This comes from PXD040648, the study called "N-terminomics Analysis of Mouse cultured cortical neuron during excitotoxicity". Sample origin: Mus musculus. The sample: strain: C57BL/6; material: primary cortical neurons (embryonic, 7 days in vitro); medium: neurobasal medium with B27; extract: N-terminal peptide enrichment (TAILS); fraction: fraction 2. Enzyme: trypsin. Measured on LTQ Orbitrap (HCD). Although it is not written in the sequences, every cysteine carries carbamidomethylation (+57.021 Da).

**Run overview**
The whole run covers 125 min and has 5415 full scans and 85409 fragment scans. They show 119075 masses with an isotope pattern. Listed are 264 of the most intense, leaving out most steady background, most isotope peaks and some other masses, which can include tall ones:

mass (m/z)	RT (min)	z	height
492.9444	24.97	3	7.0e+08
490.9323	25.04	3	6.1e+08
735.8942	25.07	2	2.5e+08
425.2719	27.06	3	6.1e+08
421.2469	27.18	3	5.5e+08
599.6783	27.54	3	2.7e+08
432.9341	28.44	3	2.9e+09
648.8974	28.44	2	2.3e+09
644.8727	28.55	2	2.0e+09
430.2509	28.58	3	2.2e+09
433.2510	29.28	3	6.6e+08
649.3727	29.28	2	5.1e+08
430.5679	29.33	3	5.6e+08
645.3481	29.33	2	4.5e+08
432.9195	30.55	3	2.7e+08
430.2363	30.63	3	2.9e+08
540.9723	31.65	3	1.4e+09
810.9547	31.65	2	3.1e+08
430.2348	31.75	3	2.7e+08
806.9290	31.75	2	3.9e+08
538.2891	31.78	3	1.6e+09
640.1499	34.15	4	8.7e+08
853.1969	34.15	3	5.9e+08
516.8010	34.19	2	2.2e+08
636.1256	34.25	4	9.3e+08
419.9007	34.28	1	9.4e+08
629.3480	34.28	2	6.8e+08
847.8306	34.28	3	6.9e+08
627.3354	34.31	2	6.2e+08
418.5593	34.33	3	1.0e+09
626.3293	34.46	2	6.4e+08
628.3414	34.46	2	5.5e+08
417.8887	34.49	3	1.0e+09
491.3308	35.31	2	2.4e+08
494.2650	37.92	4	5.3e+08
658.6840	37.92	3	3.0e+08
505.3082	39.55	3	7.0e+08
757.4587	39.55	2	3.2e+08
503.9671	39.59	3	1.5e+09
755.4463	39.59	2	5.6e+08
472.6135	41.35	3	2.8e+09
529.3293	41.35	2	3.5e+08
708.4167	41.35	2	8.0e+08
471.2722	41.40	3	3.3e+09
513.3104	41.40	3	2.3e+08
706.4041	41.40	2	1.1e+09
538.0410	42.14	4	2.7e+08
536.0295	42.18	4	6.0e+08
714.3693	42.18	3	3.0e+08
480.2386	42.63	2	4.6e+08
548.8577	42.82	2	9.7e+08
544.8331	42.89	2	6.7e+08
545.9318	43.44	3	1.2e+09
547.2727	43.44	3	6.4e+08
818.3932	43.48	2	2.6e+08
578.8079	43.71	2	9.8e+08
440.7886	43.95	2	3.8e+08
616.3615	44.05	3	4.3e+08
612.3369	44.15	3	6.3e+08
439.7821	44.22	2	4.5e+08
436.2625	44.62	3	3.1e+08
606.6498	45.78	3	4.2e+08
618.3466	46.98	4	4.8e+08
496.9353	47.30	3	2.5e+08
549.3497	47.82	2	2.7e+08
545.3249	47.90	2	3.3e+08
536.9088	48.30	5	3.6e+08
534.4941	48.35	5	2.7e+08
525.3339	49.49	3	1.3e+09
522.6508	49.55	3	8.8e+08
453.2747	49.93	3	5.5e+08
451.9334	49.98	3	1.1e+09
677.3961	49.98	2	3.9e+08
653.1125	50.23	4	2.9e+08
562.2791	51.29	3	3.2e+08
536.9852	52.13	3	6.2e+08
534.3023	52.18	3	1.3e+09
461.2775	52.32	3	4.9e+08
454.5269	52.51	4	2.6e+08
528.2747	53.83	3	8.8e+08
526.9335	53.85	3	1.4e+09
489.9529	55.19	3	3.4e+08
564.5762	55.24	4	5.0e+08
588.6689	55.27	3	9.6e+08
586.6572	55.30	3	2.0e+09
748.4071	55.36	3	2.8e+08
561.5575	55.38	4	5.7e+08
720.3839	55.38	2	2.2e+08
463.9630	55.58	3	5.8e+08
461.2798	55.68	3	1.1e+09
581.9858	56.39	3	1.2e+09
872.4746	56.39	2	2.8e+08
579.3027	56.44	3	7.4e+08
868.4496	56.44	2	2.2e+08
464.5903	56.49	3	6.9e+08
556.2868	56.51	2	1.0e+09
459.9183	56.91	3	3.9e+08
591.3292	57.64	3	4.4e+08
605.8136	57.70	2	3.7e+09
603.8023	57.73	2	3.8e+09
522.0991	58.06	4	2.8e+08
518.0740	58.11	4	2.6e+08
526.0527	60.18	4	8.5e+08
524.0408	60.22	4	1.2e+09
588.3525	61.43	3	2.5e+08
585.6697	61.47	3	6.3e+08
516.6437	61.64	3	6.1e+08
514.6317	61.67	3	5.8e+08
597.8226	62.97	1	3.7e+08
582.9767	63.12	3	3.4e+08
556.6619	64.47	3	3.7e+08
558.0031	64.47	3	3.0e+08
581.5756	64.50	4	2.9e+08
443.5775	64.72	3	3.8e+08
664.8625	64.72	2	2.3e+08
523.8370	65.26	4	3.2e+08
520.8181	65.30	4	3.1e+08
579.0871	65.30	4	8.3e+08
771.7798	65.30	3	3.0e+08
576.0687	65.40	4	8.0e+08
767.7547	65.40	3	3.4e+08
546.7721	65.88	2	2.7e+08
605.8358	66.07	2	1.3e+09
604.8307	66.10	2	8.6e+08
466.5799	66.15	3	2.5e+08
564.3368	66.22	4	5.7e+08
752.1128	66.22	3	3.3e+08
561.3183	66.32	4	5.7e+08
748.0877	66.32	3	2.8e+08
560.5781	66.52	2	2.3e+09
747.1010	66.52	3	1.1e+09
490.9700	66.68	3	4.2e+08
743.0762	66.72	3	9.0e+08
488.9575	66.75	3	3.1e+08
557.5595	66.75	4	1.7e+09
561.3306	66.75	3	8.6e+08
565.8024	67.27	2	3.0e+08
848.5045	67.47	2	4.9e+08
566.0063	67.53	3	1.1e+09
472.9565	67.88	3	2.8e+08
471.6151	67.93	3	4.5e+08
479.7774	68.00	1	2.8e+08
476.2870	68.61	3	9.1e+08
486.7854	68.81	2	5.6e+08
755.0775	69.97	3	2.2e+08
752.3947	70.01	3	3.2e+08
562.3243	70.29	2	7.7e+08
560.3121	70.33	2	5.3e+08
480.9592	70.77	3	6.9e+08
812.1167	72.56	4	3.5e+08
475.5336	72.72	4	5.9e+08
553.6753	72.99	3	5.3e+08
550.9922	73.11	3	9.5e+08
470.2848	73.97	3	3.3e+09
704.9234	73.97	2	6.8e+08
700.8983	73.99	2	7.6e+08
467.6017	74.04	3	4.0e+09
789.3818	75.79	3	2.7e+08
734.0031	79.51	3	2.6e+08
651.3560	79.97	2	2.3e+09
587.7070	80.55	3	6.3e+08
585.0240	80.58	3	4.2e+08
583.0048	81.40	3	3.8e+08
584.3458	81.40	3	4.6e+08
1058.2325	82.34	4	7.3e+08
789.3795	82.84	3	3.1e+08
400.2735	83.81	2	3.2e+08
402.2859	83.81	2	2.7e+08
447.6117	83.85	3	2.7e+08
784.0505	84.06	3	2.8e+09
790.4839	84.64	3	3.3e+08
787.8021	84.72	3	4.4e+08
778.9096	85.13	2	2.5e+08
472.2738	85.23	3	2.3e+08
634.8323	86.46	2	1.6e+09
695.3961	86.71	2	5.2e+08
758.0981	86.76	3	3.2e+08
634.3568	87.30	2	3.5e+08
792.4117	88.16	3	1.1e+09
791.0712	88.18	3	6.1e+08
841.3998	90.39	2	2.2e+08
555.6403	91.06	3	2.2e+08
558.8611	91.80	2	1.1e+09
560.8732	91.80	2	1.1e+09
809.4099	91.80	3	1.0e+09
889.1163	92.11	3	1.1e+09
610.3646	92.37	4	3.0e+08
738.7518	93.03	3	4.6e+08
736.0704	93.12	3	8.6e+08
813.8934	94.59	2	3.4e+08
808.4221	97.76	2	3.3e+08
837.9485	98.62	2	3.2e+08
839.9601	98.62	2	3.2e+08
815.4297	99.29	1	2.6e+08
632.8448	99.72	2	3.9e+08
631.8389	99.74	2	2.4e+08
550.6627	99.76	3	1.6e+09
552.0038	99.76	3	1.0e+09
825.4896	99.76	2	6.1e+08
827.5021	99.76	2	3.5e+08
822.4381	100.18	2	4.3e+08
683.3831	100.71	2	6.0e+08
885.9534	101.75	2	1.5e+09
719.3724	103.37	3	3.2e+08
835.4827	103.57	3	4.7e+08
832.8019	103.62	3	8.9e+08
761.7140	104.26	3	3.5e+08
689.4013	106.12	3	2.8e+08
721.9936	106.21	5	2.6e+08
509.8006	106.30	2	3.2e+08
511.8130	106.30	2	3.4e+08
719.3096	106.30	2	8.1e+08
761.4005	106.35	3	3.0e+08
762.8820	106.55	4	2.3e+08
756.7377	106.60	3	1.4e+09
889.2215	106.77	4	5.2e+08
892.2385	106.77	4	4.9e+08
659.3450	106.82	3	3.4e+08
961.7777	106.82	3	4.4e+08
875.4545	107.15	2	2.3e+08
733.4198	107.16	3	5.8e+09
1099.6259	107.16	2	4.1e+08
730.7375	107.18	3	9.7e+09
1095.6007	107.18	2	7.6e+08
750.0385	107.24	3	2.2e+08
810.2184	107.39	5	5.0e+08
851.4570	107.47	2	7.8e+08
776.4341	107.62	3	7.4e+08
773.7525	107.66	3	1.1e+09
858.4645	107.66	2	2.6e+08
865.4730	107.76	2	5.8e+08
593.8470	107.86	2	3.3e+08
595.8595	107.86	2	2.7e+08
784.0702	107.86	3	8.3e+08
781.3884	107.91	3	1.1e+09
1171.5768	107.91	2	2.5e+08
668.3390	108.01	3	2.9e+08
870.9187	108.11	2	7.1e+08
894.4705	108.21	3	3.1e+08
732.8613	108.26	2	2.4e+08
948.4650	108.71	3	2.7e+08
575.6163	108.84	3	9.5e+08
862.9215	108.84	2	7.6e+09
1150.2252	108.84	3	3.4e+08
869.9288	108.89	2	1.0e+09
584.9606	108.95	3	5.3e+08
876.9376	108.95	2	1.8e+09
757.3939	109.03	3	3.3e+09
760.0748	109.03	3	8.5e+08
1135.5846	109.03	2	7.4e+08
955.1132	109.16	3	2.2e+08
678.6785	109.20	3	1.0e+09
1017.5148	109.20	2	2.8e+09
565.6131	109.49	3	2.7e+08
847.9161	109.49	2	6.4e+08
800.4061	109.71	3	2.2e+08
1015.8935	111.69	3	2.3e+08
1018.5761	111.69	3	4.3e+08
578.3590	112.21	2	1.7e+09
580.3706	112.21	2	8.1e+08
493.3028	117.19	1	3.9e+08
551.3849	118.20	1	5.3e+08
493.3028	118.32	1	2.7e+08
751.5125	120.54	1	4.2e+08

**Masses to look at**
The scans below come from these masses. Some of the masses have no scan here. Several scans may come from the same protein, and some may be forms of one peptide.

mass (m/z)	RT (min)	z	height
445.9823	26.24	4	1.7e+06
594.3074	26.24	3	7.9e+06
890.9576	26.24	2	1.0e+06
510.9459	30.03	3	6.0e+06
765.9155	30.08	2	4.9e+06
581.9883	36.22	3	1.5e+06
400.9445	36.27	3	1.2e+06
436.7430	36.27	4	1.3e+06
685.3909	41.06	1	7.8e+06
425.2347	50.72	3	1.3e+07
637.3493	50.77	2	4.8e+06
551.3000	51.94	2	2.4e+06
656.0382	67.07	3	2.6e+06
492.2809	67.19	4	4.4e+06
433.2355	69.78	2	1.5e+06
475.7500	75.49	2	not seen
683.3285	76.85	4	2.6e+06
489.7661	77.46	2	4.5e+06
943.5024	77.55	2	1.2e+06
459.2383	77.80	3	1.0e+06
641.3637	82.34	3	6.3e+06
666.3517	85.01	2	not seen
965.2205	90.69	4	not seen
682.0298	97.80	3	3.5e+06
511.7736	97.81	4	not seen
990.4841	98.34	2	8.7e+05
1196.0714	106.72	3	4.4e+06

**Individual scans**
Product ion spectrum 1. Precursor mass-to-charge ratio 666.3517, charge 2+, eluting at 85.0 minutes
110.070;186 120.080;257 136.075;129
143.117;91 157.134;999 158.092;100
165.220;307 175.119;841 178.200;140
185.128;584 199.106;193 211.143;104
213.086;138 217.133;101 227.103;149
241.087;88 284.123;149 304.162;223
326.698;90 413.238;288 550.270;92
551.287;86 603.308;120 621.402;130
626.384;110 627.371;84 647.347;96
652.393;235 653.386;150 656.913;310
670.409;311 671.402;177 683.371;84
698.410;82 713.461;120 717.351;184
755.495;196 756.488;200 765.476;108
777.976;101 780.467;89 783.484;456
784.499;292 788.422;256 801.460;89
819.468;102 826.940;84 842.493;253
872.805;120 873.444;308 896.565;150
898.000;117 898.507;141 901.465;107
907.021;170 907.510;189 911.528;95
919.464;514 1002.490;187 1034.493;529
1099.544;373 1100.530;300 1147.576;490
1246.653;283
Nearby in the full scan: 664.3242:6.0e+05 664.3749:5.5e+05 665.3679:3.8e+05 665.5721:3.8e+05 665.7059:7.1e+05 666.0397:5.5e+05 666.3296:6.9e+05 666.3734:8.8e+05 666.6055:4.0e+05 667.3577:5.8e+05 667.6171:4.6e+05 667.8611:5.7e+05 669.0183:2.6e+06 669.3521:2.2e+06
Fragment assignments: 175.119: y1 | 304.162: y2 | 788.422: y7 | 919.464: y8 | 1034.493: y9 | 1147.576: y10 | 1246.653: y11 | 185.128: b2 | 413.238: b4 | 158.092: y1-NH3 | 901.465: y8-H2O | 157.134: a2
Candidate: [Dimethyl]-GVIDMGNSLIER
Confidence: high, 90%
Lower-ranked matches: nothing close
Source protein: Spectrin alpha chain, non-erythrocytic 1 (Sptan1, P16546)

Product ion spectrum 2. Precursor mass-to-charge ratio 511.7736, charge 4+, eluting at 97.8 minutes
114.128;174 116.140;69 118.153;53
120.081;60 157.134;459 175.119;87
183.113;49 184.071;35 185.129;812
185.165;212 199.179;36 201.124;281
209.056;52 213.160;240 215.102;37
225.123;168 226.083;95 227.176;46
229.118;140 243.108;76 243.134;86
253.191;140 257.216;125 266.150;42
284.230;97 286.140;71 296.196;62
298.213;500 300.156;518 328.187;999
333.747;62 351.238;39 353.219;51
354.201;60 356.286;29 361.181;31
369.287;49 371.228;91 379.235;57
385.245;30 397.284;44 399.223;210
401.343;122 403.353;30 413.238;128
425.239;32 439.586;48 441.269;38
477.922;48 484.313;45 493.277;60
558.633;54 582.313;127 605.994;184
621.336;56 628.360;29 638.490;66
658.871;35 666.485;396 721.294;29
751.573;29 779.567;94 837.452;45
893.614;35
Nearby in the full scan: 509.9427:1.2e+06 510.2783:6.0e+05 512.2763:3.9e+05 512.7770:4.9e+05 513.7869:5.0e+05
Fragment assignments: 175.119: y1 | 361.181: y3 | 721.294: y6 | 658.871: y11^2 | 439.586: y11^3 | 477.922: y12^3 | 837.452: y14^2 | 558.633: y14^3 | 582.313: y15^3 | 605.994: y16^3 | 229.118: b2 | 300.156: b3 | 201.124: a2
Candidate: DLAALEDK[Dimethyl]VK[Dimethyl]ALCAEADR
Confidence: very low, 35%
Lower-ranked matches: none of these [moderate, 65%]
Source protein: Spectrin alpha chain, non-erythrocytic 1 (Sptan1, P16546), if the peptide is right

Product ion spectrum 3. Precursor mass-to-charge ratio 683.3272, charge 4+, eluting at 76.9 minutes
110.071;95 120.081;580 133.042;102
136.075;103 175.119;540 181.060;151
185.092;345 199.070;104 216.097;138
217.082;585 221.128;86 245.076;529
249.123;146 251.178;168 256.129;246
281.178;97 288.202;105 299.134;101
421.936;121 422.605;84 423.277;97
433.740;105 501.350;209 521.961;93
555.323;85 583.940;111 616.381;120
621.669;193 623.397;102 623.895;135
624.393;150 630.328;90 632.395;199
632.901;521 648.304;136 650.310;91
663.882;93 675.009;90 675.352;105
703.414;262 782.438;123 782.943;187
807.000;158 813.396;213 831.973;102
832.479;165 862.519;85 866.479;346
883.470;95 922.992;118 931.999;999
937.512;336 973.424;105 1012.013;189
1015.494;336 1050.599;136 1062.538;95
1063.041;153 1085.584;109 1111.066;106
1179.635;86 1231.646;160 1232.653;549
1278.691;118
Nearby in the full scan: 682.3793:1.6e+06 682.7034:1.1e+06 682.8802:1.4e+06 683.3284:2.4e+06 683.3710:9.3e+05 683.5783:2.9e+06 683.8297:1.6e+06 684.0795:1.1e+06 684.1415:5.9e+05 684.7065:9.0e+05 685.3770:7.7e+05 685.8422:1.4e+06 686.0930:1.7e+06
Fragment assignments: 175.119: y1 | 501.350: y4 | 251.178: y4^2 | 616.381: y5 | 703.414: y6 | 866.479: y7 | 433.740: y7^2 | 937.512: y8 | 1050.599: y9 | 1179.635: y10 | 1278.691: y11 | 782.438: y13^2 | 521.961: y13^3 | 883.470: y15^2 | 931.999: y16^2 | 621.669: y16^3 | 1012.013: y17^2 | 675.009: y17^3 | 1062.538: y18^2 | 245.076: b2 | 922.992: y16-H2O^2 | 217.082: a2 | 185.092: PS internal | 216.097: TN internal | 221.128: FT-CO internal | 249.123: FT internal | 120.081: imm. F | 133.042: imm. C(cam) | 136.075: imm. Y | 782.943: y13^2 isotope | 1063.041: y18^2 isotope
Candidate: DEFTNTCPSDK[Dimethyl]EVEIAYSDVAK[Dimethyl]R
Confidence: high, 85%
Lower-ranked matches: none of these [very low, 15%]
Source protein: Chloride intracellular channel protein 4 (Clic4, Q9QYB1)

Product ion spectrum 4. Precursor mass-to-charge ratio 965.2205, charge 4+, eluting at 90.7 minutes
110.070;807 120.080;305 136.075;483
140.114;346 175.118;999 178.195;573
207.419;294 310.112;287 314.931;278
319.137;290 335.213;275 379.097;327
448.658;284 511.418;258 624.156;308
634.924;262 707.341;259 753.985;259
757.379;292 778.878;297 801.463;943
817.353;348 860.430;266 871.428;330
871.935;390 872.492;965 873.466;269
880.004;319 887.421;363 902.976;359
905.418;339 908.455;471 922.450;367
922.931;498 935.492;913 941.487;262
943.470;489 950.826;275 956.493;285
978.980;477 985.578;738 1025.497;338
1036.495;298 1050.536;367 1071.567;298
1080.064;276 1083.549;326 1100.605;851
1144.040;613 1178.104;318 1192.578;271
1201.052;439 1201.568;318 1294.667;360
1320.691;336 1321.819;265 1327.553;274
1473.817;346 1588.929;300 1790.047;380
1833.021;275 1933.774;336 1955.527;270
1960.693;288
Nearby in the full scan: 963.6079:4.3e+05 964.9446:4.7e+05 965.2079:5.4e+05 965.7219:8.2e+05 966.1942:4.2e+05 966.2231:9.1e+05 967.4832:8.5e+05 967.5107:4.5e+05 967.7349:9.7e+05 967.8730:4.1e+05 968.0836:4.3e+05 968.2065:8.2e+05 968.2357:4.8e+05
Fragment assignments: 175.118: y1 | 801.463: y7 | 872.492: y8 | 985.578: y9 | 1100.605: y10 | 1294.667: y12 | 817.353: b7 | 922.450: b15^2 | 978.980: b16^2 | 1144.040: b19^2 | 1201.052: b20^2 | 310.112: GHD internal | 110.070: imm. H | 136.075: imm. Y
Candidate: DADETK[Dimethyl]EWIEEK[Dimethyl]NQALNTDNYGHDLASVQALQR
Confidence: very low, 35%
Lower-ranked matches: none of these [moderate, 65%]
Source protein: Spectrin alpha chain, non-erythrocytic 1 (Sptan1, P16546), if the peptide is right

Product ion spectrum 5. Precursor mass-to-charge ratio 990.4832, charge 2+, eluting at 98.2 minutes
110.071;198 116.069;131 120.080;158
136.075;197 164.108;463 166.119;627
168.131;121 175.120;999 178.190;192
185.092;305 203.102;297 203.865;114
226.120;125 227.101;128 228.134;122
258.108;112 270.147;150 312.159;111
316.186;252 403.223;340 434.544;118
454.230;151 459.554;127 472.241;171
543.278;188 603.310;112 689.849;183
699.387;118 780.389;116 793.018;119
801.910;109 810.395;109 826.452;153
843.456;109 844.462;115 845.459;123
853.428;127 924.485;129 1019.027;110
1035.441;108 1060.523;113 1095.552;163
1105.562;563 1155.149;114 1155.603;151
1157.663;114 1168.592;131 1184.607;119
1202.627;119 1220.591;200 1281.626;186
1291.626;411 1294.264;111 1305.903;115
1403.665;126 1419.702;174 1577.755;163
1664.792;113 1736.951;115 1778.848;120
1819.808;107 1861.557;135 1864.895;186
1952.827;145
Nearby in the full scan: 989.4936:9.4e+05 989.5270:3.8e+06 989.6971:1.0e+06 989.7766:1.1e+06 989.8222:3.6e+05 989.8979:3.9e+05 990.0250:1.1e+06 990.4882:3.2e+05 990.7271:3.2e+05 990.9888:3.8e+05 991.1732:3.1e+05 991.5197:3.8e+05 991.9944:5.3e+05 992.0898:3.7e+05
Fragment assignments: 175.120: y1 | 603.310: y5 | 844.462: y7 | 1105.562: y9 | 1220.591: y10 | 1291.626: y11 | 1419.702: y12 | 1664.792: y15 | 1864.895: y17 | 116.069: b1 | 203.102: b2 | 316.186: b3 | 403.223: b4 | 1577.755: b15 | 826.452: y7-H2O | 780.389: y14-H2O^2 | 185.092: b2-H2O | 472.241: b5-H2O | 543.278: b6-H2O | 120.080: imm. F | 845.459: y7 isotope
Candidate: [Dimethyl]-SSLSSAQADFNQLAELDR
Confidence: high, 90%
Lower-ranked matches: nothing close
Source protein: Spectrin alpha chain, non-erythrocytic 1 (Sptan1, P16546)

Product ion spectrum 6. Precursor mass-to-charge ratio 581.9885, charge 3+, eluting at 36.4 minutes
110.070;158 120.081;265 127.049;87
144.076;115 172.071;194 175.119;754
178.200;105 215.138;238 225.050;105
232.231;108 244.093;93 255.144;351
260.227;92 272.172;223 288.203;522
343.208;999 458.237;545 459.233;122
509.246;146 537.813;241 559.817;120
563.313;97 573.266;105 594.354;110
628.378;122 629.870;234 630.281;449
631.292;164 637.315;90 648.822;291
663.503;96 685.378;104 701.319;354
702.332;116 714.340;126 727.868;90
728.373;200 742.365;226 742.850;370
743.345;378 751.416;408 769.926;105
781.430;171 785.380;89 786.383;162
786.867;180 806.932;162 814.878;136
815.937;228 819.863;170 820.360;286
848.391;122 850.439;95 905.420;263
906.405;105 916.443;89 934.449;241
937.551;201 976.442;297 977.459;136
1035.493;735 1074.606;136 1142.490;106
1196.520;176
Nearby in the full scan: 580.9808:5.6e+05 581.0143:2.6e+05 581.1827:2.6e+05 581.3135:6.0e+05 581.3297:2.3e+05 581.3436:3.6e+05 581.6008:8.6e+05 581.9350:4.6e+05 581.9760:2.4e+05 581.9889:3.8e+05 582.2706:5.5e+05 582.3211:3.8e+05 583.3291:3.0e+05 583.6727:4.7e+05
Fragment assignments: 175.119: y1 | 288.203: y2 | 781.430: y6 | 937.551: y7 | 1074.606: y8 | 537.813: y8^2 | 594.354: y9^2 | 629.870: y10^2 | 751.416: y12^2 | 815.937: y13^2 | 806.932: y13-H2O^2 | 215.138: a2 | 110.070: imm. H
Candidate: LENEALHK[Dimethyl]EIHNLR
Confidence: high, 90%
Lower-ranked matches: nothing close
Source protein: Shootin-1 (Shtn1, Q8K2Q9)

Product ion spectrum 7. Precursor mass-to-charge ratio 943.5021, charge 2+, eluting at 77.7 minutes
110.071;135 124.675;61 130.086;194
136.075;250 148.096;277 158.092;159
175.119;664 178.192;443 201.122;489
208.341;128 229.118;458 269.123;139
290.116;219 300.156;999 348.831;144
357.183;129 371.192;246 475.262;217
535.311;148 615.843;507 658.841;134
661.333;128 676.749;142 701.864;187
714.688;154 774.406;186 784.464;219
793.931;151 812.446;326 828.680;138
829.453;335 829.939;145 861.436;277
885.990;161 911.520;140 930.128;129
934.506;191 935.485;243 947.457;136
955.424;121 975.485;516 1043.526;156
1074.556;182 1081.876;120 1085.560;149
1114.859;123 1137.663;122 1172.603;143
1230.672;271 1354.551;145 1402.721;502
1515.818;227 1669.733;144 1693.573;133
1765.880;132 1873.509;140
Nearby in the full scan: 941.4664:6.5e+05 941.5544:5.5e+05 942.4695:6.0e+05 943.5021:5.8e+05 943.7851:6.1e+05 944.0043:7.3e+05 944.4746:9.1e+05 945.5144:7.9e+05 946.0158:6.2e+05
Fragment assignments: 175.119: y1 | 475.262: y4 | 661.333: y6 | 774.406: y7 | 861.436: y8 | 975.485: y9 | 1074.556: y10 | 1230.672: y11 | 615.843: y11^2 | 1402.721: y13 | 701.864: y13^2 | 1515.818: y14 | 793.931: y15^2 | 829.453: y16^2 | 885.990: y17^2 | 229.118: b2 | 300.156: b3 | 371.192: b4 | 812.446: b8 | 911.520: b9 | 158.092: y1-NH3 | 357.183: y3-NH3 | 201.122: a2 | 934.506: p-H2O^2
Candidate: DLAALGDK[Dimethyl]VNSLGETAQR
Confidence: high, 90%
Lower-ranked matches: nothing close
Source protein: Spectrin alpha chain, non-erythrocytic 1 (Sptan1, P16546)

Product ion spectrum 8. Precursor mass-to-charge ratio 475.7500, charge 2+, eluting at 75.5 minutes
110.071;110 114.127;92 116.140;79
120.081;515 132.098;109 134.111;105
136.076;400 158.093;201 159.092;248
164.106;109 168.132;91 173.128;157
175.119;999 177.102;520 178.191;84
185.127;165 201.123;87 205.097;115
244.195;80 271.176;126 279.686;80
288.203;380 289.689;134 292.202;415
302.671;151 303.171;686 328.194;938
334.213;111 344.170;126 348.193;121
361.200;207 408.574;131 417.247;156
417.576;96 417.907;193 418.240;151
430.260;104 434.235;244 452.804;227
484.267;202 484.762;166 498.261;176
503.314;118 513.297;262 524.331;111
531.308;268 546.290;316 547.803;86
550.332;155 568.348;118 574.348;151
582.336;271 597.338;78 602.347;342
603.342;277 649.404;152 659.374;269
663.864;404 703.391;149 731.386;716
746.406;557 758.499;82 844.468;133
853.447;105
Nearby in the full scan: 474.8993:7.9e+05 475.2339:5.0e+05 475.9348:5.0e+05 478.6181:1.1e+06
Fragment assignments: 175.119: y1 | 288.203: y2 | 417.247: y3 | 546.290: y4 | 659.374: y5 | 746.406: y6 | 205.097: b2 | 158.093: y1-NH3 | 271.176: y2-NH3 | 177.102: a2 | 348.193: FSL internal | 120.081: imm. F
Candidate: GFSLEELR
Confidence: very high, 99%
Lower-ranked matches: nothing close
Source protein: Large ribosomal subunit protein eL13 (Rpl13, P47963)

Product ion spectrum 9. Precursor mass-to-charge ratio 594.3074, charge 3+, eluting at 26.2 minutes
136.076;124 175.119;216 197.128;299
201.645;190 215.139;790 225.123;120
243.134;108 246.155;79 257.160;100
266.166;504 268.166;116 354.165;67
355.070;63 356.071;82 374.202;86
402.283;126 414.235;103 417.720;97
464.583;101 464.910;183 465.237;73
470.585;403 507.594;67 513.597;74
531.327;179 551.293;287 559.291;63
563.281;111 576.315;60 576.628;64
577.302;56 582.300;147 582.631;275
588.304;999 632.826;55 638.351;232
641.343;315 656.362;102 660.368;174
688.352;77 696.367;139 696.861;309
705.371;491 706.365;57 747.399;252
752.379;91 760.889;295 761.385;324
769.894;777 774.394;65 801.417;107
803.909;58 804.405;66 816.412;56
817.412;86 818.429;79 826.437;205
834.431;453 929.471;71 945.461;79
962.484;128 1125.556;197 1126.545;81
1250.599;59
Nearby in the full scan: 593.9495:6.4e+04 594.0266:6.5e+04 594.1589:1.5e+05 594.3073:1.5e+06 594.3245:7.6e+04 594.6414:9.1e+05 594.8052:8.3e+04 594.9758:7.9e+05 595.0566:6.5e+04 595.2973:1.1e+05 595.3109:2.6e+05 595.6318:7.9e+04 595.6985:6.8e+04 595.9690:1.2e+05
Fragment assignments: 175.119: y1 | 246.155: y2 | 402.283: y3 | 201.645: y3^2 | 531.327: y4 | 266.166: y4^2 | 660.368: y5 | 747.399: y6 | 374.202: y6^2 | 834.431: y7 | 417.720: y7^2 | 962.484: y8 | 1125.556: y9 | 563.281: y9^2 | 641.343: y10^2 | 705.371: y11^2 | 470.585: y11^3 | 769.894: y12^2 | 513.597: y12^3 | 826.437: y13^2 | 551.293: y13^3 | 243.134: b2 | 656.362: b5 | 1250.599: b10 | 803.909: b13^2 | 257.160: y4-H2O^2 | 817.412: y7-NH3 | 945.461: y8-NH3 | 632.826: y10-NH3^2 | 696.367: y11-H2O^2 | 696.861: y11-NH3^2 | 760.889: y12-H2O^2 | 761.385: y12-NH3^2 | 225.123: b2-H2O | 354.165: b3-H2O | 638.351: b5-H2O | 801.417: b6-H2O | 929.471: b7-H2O | 465.237: b7-H2O^2 | 215.139: a2 | 588.304: p-H2O^3 | 414.235: EQK[Dimethyl] internal | 576.315: QK[Dimethyl]YQ internal | 577.302: EQK[Dimethyl]Y internal | 136.076: imm. Y | 804.405: b13^2 isotope
Candidate: ELEQK[Dimethyl]YQSSEEK[Dimethyl]AR
Confidence: high, 90%
Lower-ranked matches: nothing close
Source protein: Shootin-1 (Shtn1, Q8K2Q9)

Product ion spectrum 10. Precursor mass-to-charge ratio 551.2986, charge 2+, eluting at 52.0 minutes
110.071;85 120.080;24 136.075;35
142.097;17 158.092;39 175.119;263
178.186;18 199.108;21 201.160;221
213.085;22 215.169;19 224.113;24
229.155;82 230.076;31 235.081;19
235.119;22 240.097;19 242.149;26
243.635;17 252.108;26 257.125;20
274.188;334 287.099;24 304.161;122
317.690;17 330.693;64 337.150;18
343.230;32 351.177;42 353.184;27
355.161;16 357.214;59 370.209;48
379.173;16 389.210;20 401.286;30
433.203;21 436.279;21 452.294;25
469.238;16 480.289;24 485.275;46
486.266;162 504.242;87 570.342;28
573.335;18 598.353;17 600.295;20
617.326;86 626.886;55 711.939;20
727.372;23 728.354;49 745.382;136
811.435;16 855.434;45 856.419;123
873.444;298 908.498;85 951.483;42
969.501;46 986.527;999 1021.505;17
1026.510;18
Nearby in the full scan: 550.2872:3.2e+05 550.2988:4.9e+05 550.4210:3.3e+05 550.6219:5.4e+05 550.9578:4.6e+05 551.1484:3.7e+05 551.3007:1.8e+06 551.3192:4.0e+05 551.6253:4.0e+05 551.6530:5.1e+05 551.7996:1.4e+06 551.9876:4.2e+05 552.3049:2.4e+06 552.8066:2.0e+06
Fragment assignments: 175.119: y1 | 304.161: y2 | 433.203: y3 | 504.242: y4 | 617.326: y5 | 745.382: y6 | 873.444: y7 | 986.527: y8 | 229.155: b2 | 357.214: b3 | 485.275: b4 | 598.353: b5 | 158.092: y1-NH3 | 600.295: y5-NH3 | 727.372: y6-H2O | 728.354: y6-NH3 | 855.434: y7-H2O | 856.419: y7-NH3 | 969.501: y8-NH3 | 201.160: a2 | 242.149: LQ internal | 257.125: QQ internal | 370.209: LQQ internal
Candidate: [Dimethyl]-SLQQLAEER
Confidence: high, 90%
Lower-ranked matches: nothing close
Source protein: Spectrin alpha chain, non-erythrocytic 1 (Sptan1, P16546)

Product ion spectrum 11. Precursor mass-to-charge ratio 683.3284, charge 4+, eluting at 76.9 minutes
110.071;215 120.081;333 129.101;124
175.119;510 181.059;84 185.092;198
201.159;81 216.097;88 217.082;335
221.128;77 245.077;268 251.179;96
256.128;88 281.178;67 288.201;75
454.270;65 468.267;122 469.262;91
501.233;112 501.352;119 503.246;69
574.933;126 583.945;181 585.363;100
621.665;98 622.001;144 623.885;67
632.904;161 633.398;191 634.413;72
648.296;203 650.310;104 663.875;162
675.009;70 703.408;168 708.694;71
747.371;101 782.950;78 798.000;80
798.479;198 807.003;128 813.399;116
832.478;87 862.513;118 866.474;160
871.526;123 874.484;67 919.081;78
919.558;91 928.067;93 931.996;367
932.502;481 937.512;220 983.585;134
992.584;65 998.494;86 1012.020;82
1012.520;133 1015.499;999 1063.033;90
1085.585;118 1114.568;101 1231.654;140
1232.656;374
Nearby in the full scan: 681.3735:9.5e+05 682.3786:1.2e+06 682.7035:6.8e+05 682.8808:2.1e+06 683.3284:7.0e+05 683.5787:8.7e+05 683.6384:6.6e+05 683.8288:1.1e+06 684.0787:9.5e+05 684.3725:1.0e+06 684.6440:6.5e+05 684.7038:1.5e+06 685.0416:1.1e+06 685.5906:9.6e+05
Fragment assignments: 175.119: y1 | 501.352: y4 | 251.179: y4^2 | 703.408: y6 | 866.474: y7 | 937.512: y8 | 469.262: y8^2 | 931.996: y16^2 | 621.665: y16^3 | 1012.020: y17^2 | 675.009: y17^3 | 708.694: y18^3 | 245.077: b2 | 217.082: a2 | 120.081: imm. F | 622.001: y16^3 isotope | 932.502: y16^2 isotope | 1012.520: y17^2 isotope
Candidate: DEFTNTCPSDK[Dimethyl]EVEIAYSDVAK[Dimethyl]R
Confidence: very low, 35%
Lower-ranked matches: none of these [moderate, 65%]
Source protein: Chloride intracellular channel protein 4 (Clic4, Q9QYB1), if the peptide is right

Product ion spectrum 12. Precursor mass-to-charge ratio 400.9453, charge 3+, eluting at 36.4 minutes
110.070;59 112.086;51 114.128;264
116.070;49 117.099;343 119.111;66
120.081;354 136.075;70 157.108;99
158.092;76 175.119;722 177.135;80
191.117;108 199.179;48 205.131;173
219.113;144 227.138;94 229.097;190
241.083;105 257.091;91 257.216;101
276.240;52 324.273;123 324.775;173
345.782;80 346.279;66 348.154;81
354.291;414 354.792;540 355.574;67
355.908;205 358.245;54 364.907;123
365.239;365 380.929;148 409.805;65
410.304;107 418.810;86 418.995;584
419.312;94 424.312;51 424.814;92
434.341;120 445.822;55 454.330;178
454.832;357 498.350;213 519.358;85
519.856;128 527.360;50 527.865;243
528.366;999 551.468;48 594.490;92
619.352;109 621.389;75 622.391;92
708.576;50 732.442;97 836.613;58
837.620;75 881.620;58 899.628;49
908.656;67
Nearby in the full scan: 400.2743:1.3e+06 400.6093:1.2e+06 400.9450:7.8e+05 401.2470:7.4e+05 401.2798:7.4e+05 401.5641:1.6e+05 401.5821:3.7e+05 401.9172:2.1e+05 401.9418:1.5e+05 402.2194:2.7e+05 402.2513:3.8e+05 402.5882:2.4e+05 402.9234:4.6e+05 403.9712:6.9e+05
Fragment assignments: 175.119: y1 | 434.341: y3 | 594.490: y4 | 354.291: y5^2 | 836.613: y6 | 418.810: y6^2 | 454.330: y7^2 | 527.865: y8^2 | 157.108: y1-H2O | 158.092: y1-NH3 | 409.805: y6-H2O^2 | 119.111: a1 | 348.154: FAE internal | 112.086: imm. R-NH3 | 120.081: imm. F
Candidate: [Dimethyl:2H(4)]-NFAELK[Dimethyl:2H(4)]VK[Dimethyl:2H(4)]R
Confidence: high, 90%
Lower-ranked matches: nothing close
Source protein: Large ribosomal subunit protein uL30 (Rpl7, P14148)

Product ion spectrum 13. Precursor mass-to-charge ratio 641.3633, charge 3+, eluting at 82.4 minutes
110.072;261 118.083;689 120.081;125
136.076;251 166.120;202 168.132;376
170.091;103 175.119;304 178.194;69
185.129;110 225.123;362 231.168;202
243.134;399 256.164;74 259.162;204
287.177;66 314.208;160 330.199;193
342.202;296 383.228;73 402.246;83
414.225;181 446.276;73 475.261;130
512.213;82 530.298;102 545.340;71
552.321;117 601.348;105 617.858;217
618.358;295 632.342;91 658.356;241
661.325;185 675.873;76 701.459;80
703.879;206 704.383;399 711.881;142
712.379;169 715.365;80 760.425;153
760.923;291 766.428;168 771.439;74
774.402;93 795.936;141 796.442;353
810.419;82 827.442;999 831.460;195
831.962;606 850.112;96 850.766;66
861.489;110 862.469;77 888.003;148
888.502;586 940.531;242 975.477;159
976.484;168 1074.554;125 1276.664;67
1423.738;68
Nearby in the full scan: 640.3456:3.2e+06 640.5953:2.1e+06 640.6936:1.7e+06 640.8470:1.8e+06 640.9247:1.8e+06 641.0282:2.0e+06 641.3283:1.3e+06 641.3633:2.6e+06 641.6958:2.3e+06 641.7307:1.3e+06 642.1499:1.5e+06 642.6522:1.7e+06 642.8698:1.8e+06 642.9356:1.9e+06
Against scan 7, the neutral mass is about 36.08 Da heavier. Shared peaks include that scan's y1, y4, y6, y7, y9 and y10.
Fragment assignments: 175.119: y1 | 475.261: y4 | 661.325: y6 | 774.402: y7 | 975.477: y9 | 1074.554: y10 | 617.858: y11^2 | 703.879: y13^2 | 760.425: y14^2 | 795.936: y15^2 | 831.460: y16^2 | 888.003: y17^2 | 766.428: b15-NH3^2 | 618.358: y11^2 isotope | 976.484: y9 isotope
Candidate: [Dimethyl:2H(4)]-DLAALGDK[Dimethyl:2H(4)]VNSLGETAQR
Confidence: high, 90%
Lower-ranked matches: nothing close
Source protein: Spectrin alpha chain, non-erythrocytic 1 (Sptan1, P16546)

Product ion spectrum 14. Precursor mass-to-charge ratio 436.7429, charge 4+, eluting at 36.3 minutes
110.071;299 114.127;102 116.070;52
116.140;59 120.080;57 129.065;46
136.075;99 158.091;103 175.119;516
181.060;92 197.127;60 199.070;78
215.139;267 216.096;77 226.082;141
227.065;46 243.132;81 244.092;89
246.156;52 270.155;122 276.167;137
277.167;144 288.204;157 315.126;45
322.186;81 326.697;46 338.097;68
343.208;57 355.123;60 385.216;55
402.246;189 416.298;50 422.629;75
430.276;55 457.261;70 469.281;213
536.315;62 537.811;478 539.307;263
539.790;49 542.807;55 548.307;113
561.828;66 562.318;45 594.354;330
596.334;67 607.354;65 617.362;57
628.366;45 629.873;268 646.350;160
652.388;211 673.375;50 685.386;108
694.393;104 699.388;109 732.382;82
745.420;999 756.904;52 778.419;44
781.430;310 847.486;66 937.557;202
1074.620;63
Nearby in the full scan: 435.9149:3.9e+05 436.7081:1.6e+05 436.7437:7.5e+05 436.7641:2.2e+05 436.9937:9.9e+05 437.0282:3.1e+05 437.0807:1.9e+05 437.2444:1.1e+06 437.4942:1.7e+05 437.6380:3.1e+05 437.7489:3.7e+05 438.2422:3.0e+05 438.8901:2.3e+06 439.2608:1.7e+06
The same neutral mass as scan 6, at another charge and at about the same time. The peaks in common include that scan's y1, y2, y6, y7, y8, y8^2, y9^2 and y10^2.
Fragment assignments: 175.119: y1 | 288.204: y2 | 402.246: y3 | 539.307: y4 | 270.155: y4^2 | 652.388: y5 | 326.697: y5^2 | 781.430: y6 | 937.557: y7 | 469.281: y7^2 | 1074.620: y8 | 537.811: y8^2 | 594.354: y9^2 | 629.873: y10^2 | 694.393: y11^2 | 243.132: b2 | 158.091: y1-NH3 | 385.216: y3-NH3 | 685.386: y11-H2O^2 | 215.139: a2 | 216.096: EN-CO internal | 226.082: EN-H2O internal | 244.092: EN internal | 322.186: ALH internal | 536.315: LHK[Dimethyl]E internal | 110.071: imm. H
Candidate: LENEALHK[Dimethyl]EIHNLR
Confidence: high, 90%
Lower-ranked matches: nothing close
Source protein: Shootin-1 (Shtn1, Q8K2Q9)

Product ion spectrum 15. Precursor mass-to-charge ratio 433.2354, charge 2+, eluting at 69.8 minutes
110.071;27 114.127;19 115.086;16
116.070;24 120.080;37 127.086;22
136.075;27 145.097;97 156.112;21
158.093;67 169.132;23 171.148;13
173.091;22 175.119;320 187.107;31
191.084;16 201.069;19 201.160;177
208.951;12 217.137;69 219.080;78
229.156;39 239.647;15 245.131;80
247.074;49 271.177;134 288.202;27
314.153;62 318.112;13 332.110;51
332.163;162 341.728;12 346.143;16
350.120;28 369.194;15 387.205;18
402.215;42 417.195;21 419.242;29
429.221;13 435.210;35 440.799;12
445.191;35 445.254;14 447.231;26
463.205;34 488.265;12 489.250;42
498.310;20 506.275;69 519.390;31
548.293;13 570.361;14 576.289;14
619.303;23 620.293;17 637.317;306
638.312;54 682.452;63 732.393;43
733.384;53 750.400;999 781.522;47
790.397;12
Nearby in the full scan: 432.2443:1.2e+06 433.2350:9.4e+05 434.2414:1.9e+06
Fragment assignments: 175.119: y1 | 288.202: y2 | 419.242: y3 | 506.275: y4 | 637.317: y5 | 750.400: y6 | 116.070: b1 | 229.156: b2 | 447.231: b4 | 158.093: y1-NH3 | 271.177: y2-NH3 | 402.215: y3-NH3 | 488.265: y4-H2O | 489.250: y4-NH3 | 245.131: y4-NH3^2 | 619.303: y5-H2O | 620.293: y5-NH3 | 732.393: y6-H2O | 733.384: y6-NH3 | 429.221: b4-H2O | 201.160: a2 | 191.084: MS-CO internal | 201.069: MS-H2O internal | 219.080: MS internal | 314.153: LMS-H2O internal | 332.110: MSM-H2O internal | 332.163: LMS internal | 350.120: MSM internal | 463.205: LMSM internal
Candidate: [Dimethyl]-SLMSMIR
Confidence: high, 90%
Lower-ranked matches: nothing close
Source protein: Shootin-1 (Shtn1, Q8K2Q9)

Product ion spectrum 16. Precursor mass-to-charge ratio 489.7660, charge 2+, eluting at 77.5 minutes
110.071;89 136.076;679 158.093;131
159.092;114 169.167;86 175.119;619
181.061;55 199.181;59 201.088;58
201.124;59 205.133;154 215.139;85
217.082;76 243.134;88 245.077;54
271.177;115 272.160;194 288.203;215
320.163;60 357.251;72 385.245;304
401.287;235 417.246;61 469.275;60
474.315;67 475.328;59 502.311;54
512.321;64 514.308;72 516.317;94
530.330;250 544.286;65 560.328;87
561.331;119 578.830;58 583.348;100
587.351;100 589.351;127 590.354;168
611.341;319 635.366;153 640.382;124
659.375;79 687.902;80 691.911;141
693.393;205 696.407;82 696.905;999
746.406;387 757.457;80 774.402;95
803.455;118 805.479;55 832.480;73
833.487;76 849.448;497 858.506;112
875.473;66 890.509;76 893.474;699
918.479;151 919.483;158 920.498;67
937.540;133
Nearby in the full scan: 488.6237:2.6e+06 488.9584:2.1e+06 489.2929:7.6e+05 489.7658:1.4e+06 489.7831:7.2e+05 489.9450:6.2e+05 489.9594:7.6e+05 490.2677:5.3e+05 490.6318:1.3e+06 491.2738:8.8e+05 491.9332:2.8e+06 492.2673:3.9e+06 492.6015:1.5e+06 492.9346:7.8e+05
Against scan 8, this peptide measures about 28.03 Da heavier. Shared peaks include that scan's y1, y2, y3, y5 and y6.
Fragment assignments: 175.119: y1 | 288.203: y2 | 417.246: y3 | 659.375: y5 | 746.406: y6 | 893.474: y7 | 320.163: b3 | 158.093: y1-NH3 | 271.177: y2-NH3 | 205.133: a2
Candidate: [Dimethyl]-GFSLEELR
Confidence: high, 90%
Lower-ranked matches: nothing close
Source protein: Large ribosomal subunit protein eL13 (Rpl13, P47963)

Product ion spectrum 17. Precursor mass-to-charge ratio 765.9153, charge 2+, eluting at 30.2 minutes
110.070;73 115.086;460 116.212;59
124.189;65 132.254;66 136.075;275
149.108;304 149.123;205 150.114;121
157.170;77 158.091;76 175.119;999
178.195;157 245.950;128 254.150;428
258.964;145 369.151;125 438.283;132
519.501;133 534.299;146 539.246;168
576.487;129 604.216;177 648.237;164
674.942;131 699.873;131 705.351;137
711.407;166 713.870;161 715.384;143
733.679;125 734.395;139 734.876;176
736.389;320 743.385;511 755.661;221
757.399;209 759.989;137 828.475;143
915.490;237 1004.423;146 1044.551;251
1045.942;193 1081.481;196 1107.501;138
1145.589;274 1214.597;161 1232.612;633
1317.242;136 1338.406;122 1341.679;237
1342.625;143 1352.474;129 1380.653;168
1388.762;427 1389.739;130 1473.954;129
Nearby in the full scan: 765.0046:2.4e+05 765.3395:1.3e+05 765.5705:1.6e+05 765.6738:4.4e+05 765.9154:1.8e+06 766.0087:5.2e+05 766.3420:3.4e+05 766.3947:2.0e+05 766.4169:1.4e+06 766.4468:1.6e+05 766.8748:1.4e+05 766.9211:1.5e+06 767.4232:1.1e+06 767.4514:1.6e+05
Fragment assignments: 175.119: y1 | 715.384: y6 | 828.475: y7 | 915.490: y8 | 1044.551: y9 | 1145.589: y10 | 1232.612: y11 | 1388.762: y12 | 158.091: y1-NH3 | 1214.597: y11-H2O | 115.086: a1 | 757.399: p-NH3^2
Candidate: [Dimethyl]-NK[Dimethyl]STESLQANVQR
Confidence: high, 90%
Lower-ranked matches: nothing close
Source protein: Large ribosomal subunit protein eL13 (Rpl13, P47963)

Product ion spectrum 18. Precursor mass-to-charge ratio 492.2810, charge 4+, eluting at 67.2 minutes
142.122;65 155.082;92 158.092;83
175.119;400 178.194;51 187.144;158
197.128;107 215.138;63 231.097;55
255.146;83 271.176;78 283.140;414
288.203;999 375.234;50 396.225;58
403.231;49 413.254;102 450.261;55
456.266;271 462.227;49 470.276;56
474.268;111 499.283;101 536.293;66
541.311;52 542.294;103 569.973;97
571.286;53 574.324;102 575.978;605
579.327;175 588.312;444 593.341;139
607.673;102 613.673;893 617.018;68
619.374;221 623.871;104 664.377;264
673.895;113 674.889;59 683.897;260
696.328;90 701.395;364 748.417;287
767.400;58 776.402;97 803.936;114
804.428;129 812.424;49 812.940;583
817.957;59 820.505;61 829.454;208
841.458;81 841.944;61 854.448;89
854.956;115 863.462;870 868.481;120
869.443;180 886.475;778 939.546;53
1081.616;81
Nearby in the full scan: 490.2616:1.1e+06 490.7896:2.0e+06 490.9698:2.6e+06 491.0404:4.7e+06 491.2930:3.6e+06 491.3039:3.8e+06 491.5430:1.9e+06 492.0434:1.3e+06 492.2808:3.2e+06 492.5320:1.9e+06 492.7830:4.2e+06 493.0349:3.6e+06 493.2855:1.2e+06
Fragment assignments: 175.119: y1 | 288.203: y2 | 375.234: y3 | 593.341: y5 | 664.377: y6 | 820.505: y7 | 1081.616: y9 | 541.311: y9^2 | 619.374: y10^2 | 413.254: y10^3 | 683.897: y11^2 | 456.266: y11^3 | 748.417: y12^2 | 499.283: y12^3 | 812.940: y13^2 | 542.294: y13^3 | 863.462: y14^2 | 575.978: y14^3 | 613.673: y15^3 | 158.092: y1-NH3 | 271.176: y2-NH3 | 674.889: y11-H2O^2 | 803.936: y13-H2O^2 | 804.428: y13-NH3^2 | 854.956: y14-NH3^2 | 187.144: IT-CO internal | 197.128: IT-H2O internal | 215.138: IT internal | 231.097: TE internal
Candidate: [Dimethyl]-VITEEEK[Dimethyl]NFK[Dimethyl]AFASLR
Confidence: high, 90%
Lower-ranked matches: nothing close
Source protein: Large ribosomal subunit protein eL13 (Rpl13, P47963)

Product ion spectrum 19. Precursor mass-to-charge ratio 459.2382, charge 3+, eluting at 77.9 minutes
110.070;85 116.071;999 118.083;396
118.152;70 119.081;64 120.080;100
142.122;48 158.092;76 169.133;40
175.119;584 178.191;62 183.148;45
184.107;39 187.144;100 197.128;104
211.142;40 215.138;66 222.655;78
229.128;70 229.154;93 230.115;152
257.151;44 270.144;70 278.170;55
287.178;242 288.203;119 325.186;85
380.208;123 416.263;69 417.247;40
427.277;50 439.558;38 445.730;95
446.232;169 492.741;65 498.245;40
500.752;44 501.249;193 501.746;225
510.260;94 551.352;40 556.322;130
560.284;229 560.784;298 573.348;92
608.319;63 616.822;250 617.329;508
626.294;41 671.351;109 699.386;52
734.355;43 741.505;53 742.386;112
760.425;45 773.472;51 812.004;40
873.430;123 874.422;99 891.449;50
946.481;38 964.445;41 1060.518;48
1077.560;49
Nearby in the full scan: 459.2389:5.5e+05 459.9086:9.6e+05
Fragment assignments: 175.119: y1 | 222.655: y3^2 | 573.348: y4 | 287.178: y4^2 | 380.208: y6^2 | 445.730: y7^2 | 560.284: y9^2 | 616.822: y10^2 | 257.151: b2 | 158.092: y1-NH3 | 427.277: y3-NH3 | 556.322: y4-NH3 | 278.170: y4-H2O^2 | 671.351: y5-NH3 | 742.386: y6-NH3 | 873.430: y7-NH3 | 500.752: y8-H2O^2 | 501.249: y8-NH3^2 | 116.071: a1 | 229.154: a2 | 187.144: LT-CO internal | 197.128: LT-H2O internal | 215.138: LT internal | 230.115: TQ internal | 501.746: y8-NH3^2 isotope | 560.784: y9^2 isotope
Candidate: [Dimethyl]-DLTQMADELRR
Confidence: high, 90%
Lower-ranked matches: nothing close
Source protein: N-alpha-acetyltransferase 10 (Naa10, Q9QY36)

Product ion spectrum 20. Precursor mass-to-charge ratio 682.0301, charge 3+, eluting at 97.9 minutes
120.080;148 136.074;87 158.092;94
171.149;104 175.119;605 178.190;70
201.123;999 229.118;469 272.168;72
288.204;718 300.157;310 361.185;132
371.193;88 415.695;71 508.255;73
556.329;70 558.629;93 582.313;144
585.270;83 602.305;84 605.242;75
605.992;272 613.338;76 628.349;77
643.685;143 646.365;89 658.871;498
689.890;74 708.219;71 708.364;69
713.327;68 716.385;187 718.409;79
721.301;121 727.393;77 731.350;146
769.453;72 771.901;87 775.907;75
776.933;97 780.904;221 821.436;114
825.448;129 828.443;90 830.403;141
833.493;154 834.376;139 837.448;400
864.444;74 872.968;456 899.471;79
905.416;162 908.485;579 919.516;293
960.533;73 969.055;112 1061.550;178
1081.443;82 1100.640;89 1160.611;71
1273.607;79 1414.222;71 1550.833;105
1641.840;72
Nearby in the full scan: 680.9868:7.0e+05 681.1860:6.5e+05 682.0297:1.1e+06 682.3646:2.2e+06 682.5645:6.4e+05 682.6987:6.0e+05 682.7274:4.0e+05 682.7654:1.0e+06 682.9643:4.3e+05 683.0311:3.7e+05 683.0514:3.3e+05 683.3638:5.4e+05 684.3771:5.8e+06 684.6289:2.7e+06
Fragment assignments: 175.119: y1 | 361.185: y3 | 721.301: y6 | 834.376: y7 | 905.416: y8 | 1061.550: y9 | 1160.611: y10 | 658.871: y11^2 | 716.385: y12^2 | 780.904: y13^2 | 837.448: y14^2 | 872.968: y15^2 | 582.313: y15^3 | 908.485: y16^2 | 605.992: y16^3 | 643.685: y17^3 | 229.118: b2 | 300.157: b3 | 371.193: b4 | 158.092: y1-NH3 | 771.901: y13-H2O^2 | 828.443: y14-H2O^2 | 201.123: a2
Candidate: DLAALEDK[Dimethyl]VK[Dimethyl]ALCAEADR
Confidence: high, 90%
Lower-ranked matches: nothing close
Source protein: Spectrin alpha chain, non-erythrocytic 1 (Sptan1, P16546)

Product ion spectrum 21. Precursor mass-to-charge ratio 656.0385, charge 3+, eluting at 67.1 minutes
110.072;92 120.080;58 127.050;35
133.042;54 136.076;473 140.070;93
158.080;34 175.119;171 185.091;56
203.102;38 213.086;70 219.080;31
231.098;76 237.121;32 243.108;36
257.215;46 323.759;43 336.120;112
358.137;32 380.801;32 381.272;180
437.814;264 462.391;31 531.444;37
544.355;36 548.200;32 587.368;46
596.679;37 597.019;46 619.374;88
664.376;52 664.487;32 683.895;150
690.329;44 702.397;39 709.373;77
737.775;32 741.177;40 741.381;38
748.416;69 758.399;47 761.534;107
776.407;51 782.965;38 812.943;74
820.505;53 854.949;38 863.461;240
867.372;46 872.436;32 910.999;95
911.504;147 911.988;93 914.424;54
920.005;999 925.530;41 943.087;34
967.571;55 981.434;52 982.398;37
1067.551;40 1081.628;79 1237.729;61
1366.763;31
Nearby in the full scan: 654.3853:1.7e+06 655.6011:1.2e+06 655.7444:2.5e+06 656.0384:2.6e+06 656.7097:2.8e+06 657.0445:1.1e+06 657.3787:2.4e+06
Same neutral mass as scan 18, in a different charge state and at about the same time. Shared peaks include that scan's y1, y6, y7, y10^2, y11^2, y12^2, y13^2 and y14^2.
Fragment assignments: 175.119: y1 | 664.376: y6 | 820.505: y7 | 967.571: y8 | 1237.729: y10 | 619.374: y10^2 | 683.895: y11^2 | 748.416: y12^2 | 812.943: y13^2 | 863.461: y14^2 | 920.005: y15^2 | 854.949: y14-NH3^2 | 910.999: y15-H2O^2 | 203.102: TE-CO internal | 213.086: TE-H2O internal | 231.098: TE internal | 120.080: imm. F | 911.504: y15-H2O^2 isotope
Candidate: [Dimethyl]-VITEEEK[Dimethyl]NFK[Dimethyl]AFASLR
Confidence: high, 90%
Lower-ranked matches: nothing close
Source protein: Large ribosomal subunit protein eL13 (Rpl13, P47963)

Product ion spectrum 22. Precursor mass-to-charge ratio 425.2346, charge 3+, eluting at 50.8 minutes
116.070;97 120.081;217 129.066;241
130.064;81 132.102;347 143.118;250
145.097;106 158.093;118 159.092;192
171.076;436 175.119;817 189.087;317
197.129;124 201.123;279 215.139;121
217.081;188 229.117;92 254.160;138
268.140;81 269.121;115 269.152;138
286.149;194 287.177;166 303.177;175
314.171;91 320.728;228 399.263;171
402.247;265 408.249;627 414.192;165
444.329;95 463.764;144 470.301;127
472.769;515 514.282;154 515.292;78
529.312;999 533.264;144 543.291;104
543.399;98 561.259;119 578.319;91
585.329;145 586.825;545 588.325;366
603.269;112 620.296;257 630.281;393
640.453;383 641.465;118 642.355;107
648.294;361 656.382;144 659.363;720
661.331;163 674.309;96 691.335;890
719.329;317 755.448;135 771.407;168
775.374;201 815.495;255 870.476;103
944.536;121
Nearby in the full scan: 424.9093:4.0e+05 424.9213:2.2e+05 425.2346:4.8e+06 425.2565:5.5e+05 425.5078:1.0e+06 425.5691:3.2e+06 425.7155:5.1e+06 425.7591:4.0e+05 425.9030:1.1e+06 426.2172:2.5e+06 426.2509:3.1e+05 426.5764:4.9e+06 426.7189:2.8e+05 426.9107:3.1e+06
Fragment assignments: 175.119: y1 | 303.177: y2 | 402.247: y3 | 588.325: y4 | 659.363: y5 | 815.495: y6 | 408.249: y6^2 | 944.536: y7 | 472.769: y7^2 | 529.312: y8^2 | 586.825: y9^2 | 217.081: b2 | 158.093: y1-NH3 | 286.149: y2-NH3 | 463.764: y7-H2O^2 | 189.087: a2 | 201.123: DL-CO internal | 229.117: DL internal | 399.263: LEK[Dimethyl] internal | 470.301: LEK[Dimethyl]A internal | 543.291: EK[Dimethyl]AW internal | 159.092: imm. W
Candidate: TDLEK[Dimethyl]AWVQR
Confidence: high, 90%
Lower-ranked matches: nothing close
Source protein: Spectrin alpha chain, non-erythrocytic 1 (Sptan1, P16546)

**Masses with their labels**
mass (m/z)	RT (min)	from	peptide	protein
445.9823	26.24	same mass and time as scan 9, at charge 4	ELEQK[Dimethyl]YQSSEEK[Dimethyl]AR	Shtn1
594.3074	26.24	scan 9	ELEQK[Dimethyl]YQSSEEK[Dimethyl]AR	Shtn1
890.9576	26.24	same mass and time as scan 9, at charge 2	ELEQK[Dimethyl]YQSSEEK[Dimethyl]AR	Shtn1
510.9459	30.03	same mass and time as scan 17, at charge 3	[Dimethyl]-NK[Dimethyl]STESLQANVQR	Rpl13
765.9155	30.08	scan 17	[Dimethyl]-NK[Dimethyl]STESLQANVQR	Rpl13
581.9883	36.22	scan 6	LENEALHK[Dimethyl]EIHNLR	Shtn1
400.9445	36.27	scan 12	[Dimethyl:2H(4)]-NFAELK[Dimethyl:2H(4)]VK[Dimethyl:2H(4)]R	Rpl7
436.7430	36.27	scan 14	LENEALHK[Dimethyl]EIHNLR	Shtn1
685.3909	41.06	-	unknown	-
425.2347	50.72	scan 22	TDLEK[Dimethyl]AWVQR	Sptan1
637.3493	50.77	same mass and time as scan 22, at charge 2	TDLEK[Dimethyl]AWVQR	Sptan1
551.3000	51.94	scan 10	[Dimethyl]-SLQQLAEER	Sptan1
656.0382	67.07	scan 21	[Dimethyl]-VITEEEK[Dimethyl]NFK[Dimethyl]AFASLR	Rpl13
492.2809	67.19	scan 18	[Dimethyl]-VITEEEK[Dimethyl]NFK[Dimethyl]AFASLR	Rpl13
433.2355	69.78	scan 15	[Dimethyl]-SLMSMIR	Shtn1
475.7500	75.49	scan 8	GFSLEELR	Rpl13
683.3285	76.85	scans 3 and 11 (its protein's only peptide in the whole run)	DEFTNTCPSDK[Dimethyl]EVEIAYSDVAK[Dimethyl]R	Clic4 (rests on one peptide)
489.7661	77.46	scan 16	[Dimethyl]-GFSLEELR	Rpl13
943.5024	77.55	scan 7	DLAALGDK[Dimethyl]VNSLGETAQR	Sptan1
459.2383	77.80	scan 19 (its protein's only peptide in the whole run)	[Dimethyl]-DLTQMADELRR	Naa10 (rests on one peptide)
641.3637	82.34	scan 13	[Dimethyl:2H(4)]-DLAALGDK[Dimethyl:2H(4)]VNSLGETAQR	Sptan1
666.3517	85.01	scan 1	[Dimethyl]-GVIDMGNSLIER	Sptan1
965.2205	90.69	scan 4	DADETK[Dimethyl]EWIEEK[Dimethyl]NQALNTDNYGHDLASVQALQR (only a guess)	Sptan1, if the peptide is right
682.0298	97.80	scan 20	DLAALEDK[Dimethyl]VK[Dimethyl]ALCAEADR	Sptan1
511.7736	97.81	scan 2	DLAALEDK[Dimethyl]VK[Dimethyl]ALCAEADR (only a guess)	Sptan1, if the peptide is right
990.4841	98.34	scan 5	[Dimethyl]-SSLSSAQADFNQLAELDR	Sptan1
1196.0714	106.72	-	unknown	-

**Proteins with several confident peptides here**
- Scans 1, 5, 7, 10, 13, 20 and 22: 6 peptides of Spectrin alpha chain, non-erythrocytic 1 (Sptan1, P16546). These scans cover residues 303-320, 1217-1225, 1281-1298, 1428-1437, 1608-1619 and 2138-2155 of its 2472 residues. Scans 2 and 4 may belong here too.
- Scans 6, 9, 14 and 15: 3 peptides of Shootin-1 (Shtn1, Q8K2Q9). These scans cover residues 294-307, 319-332 and 372-378 of its 631 residues.
- Scans 8, 16, 17, 18 and 21: 3 peptides of Large ribosomal subunit protein eL13 (Rpl13, P47963). These scans cover residues 75-82, 104-116 and 168-183 of its 211 residues.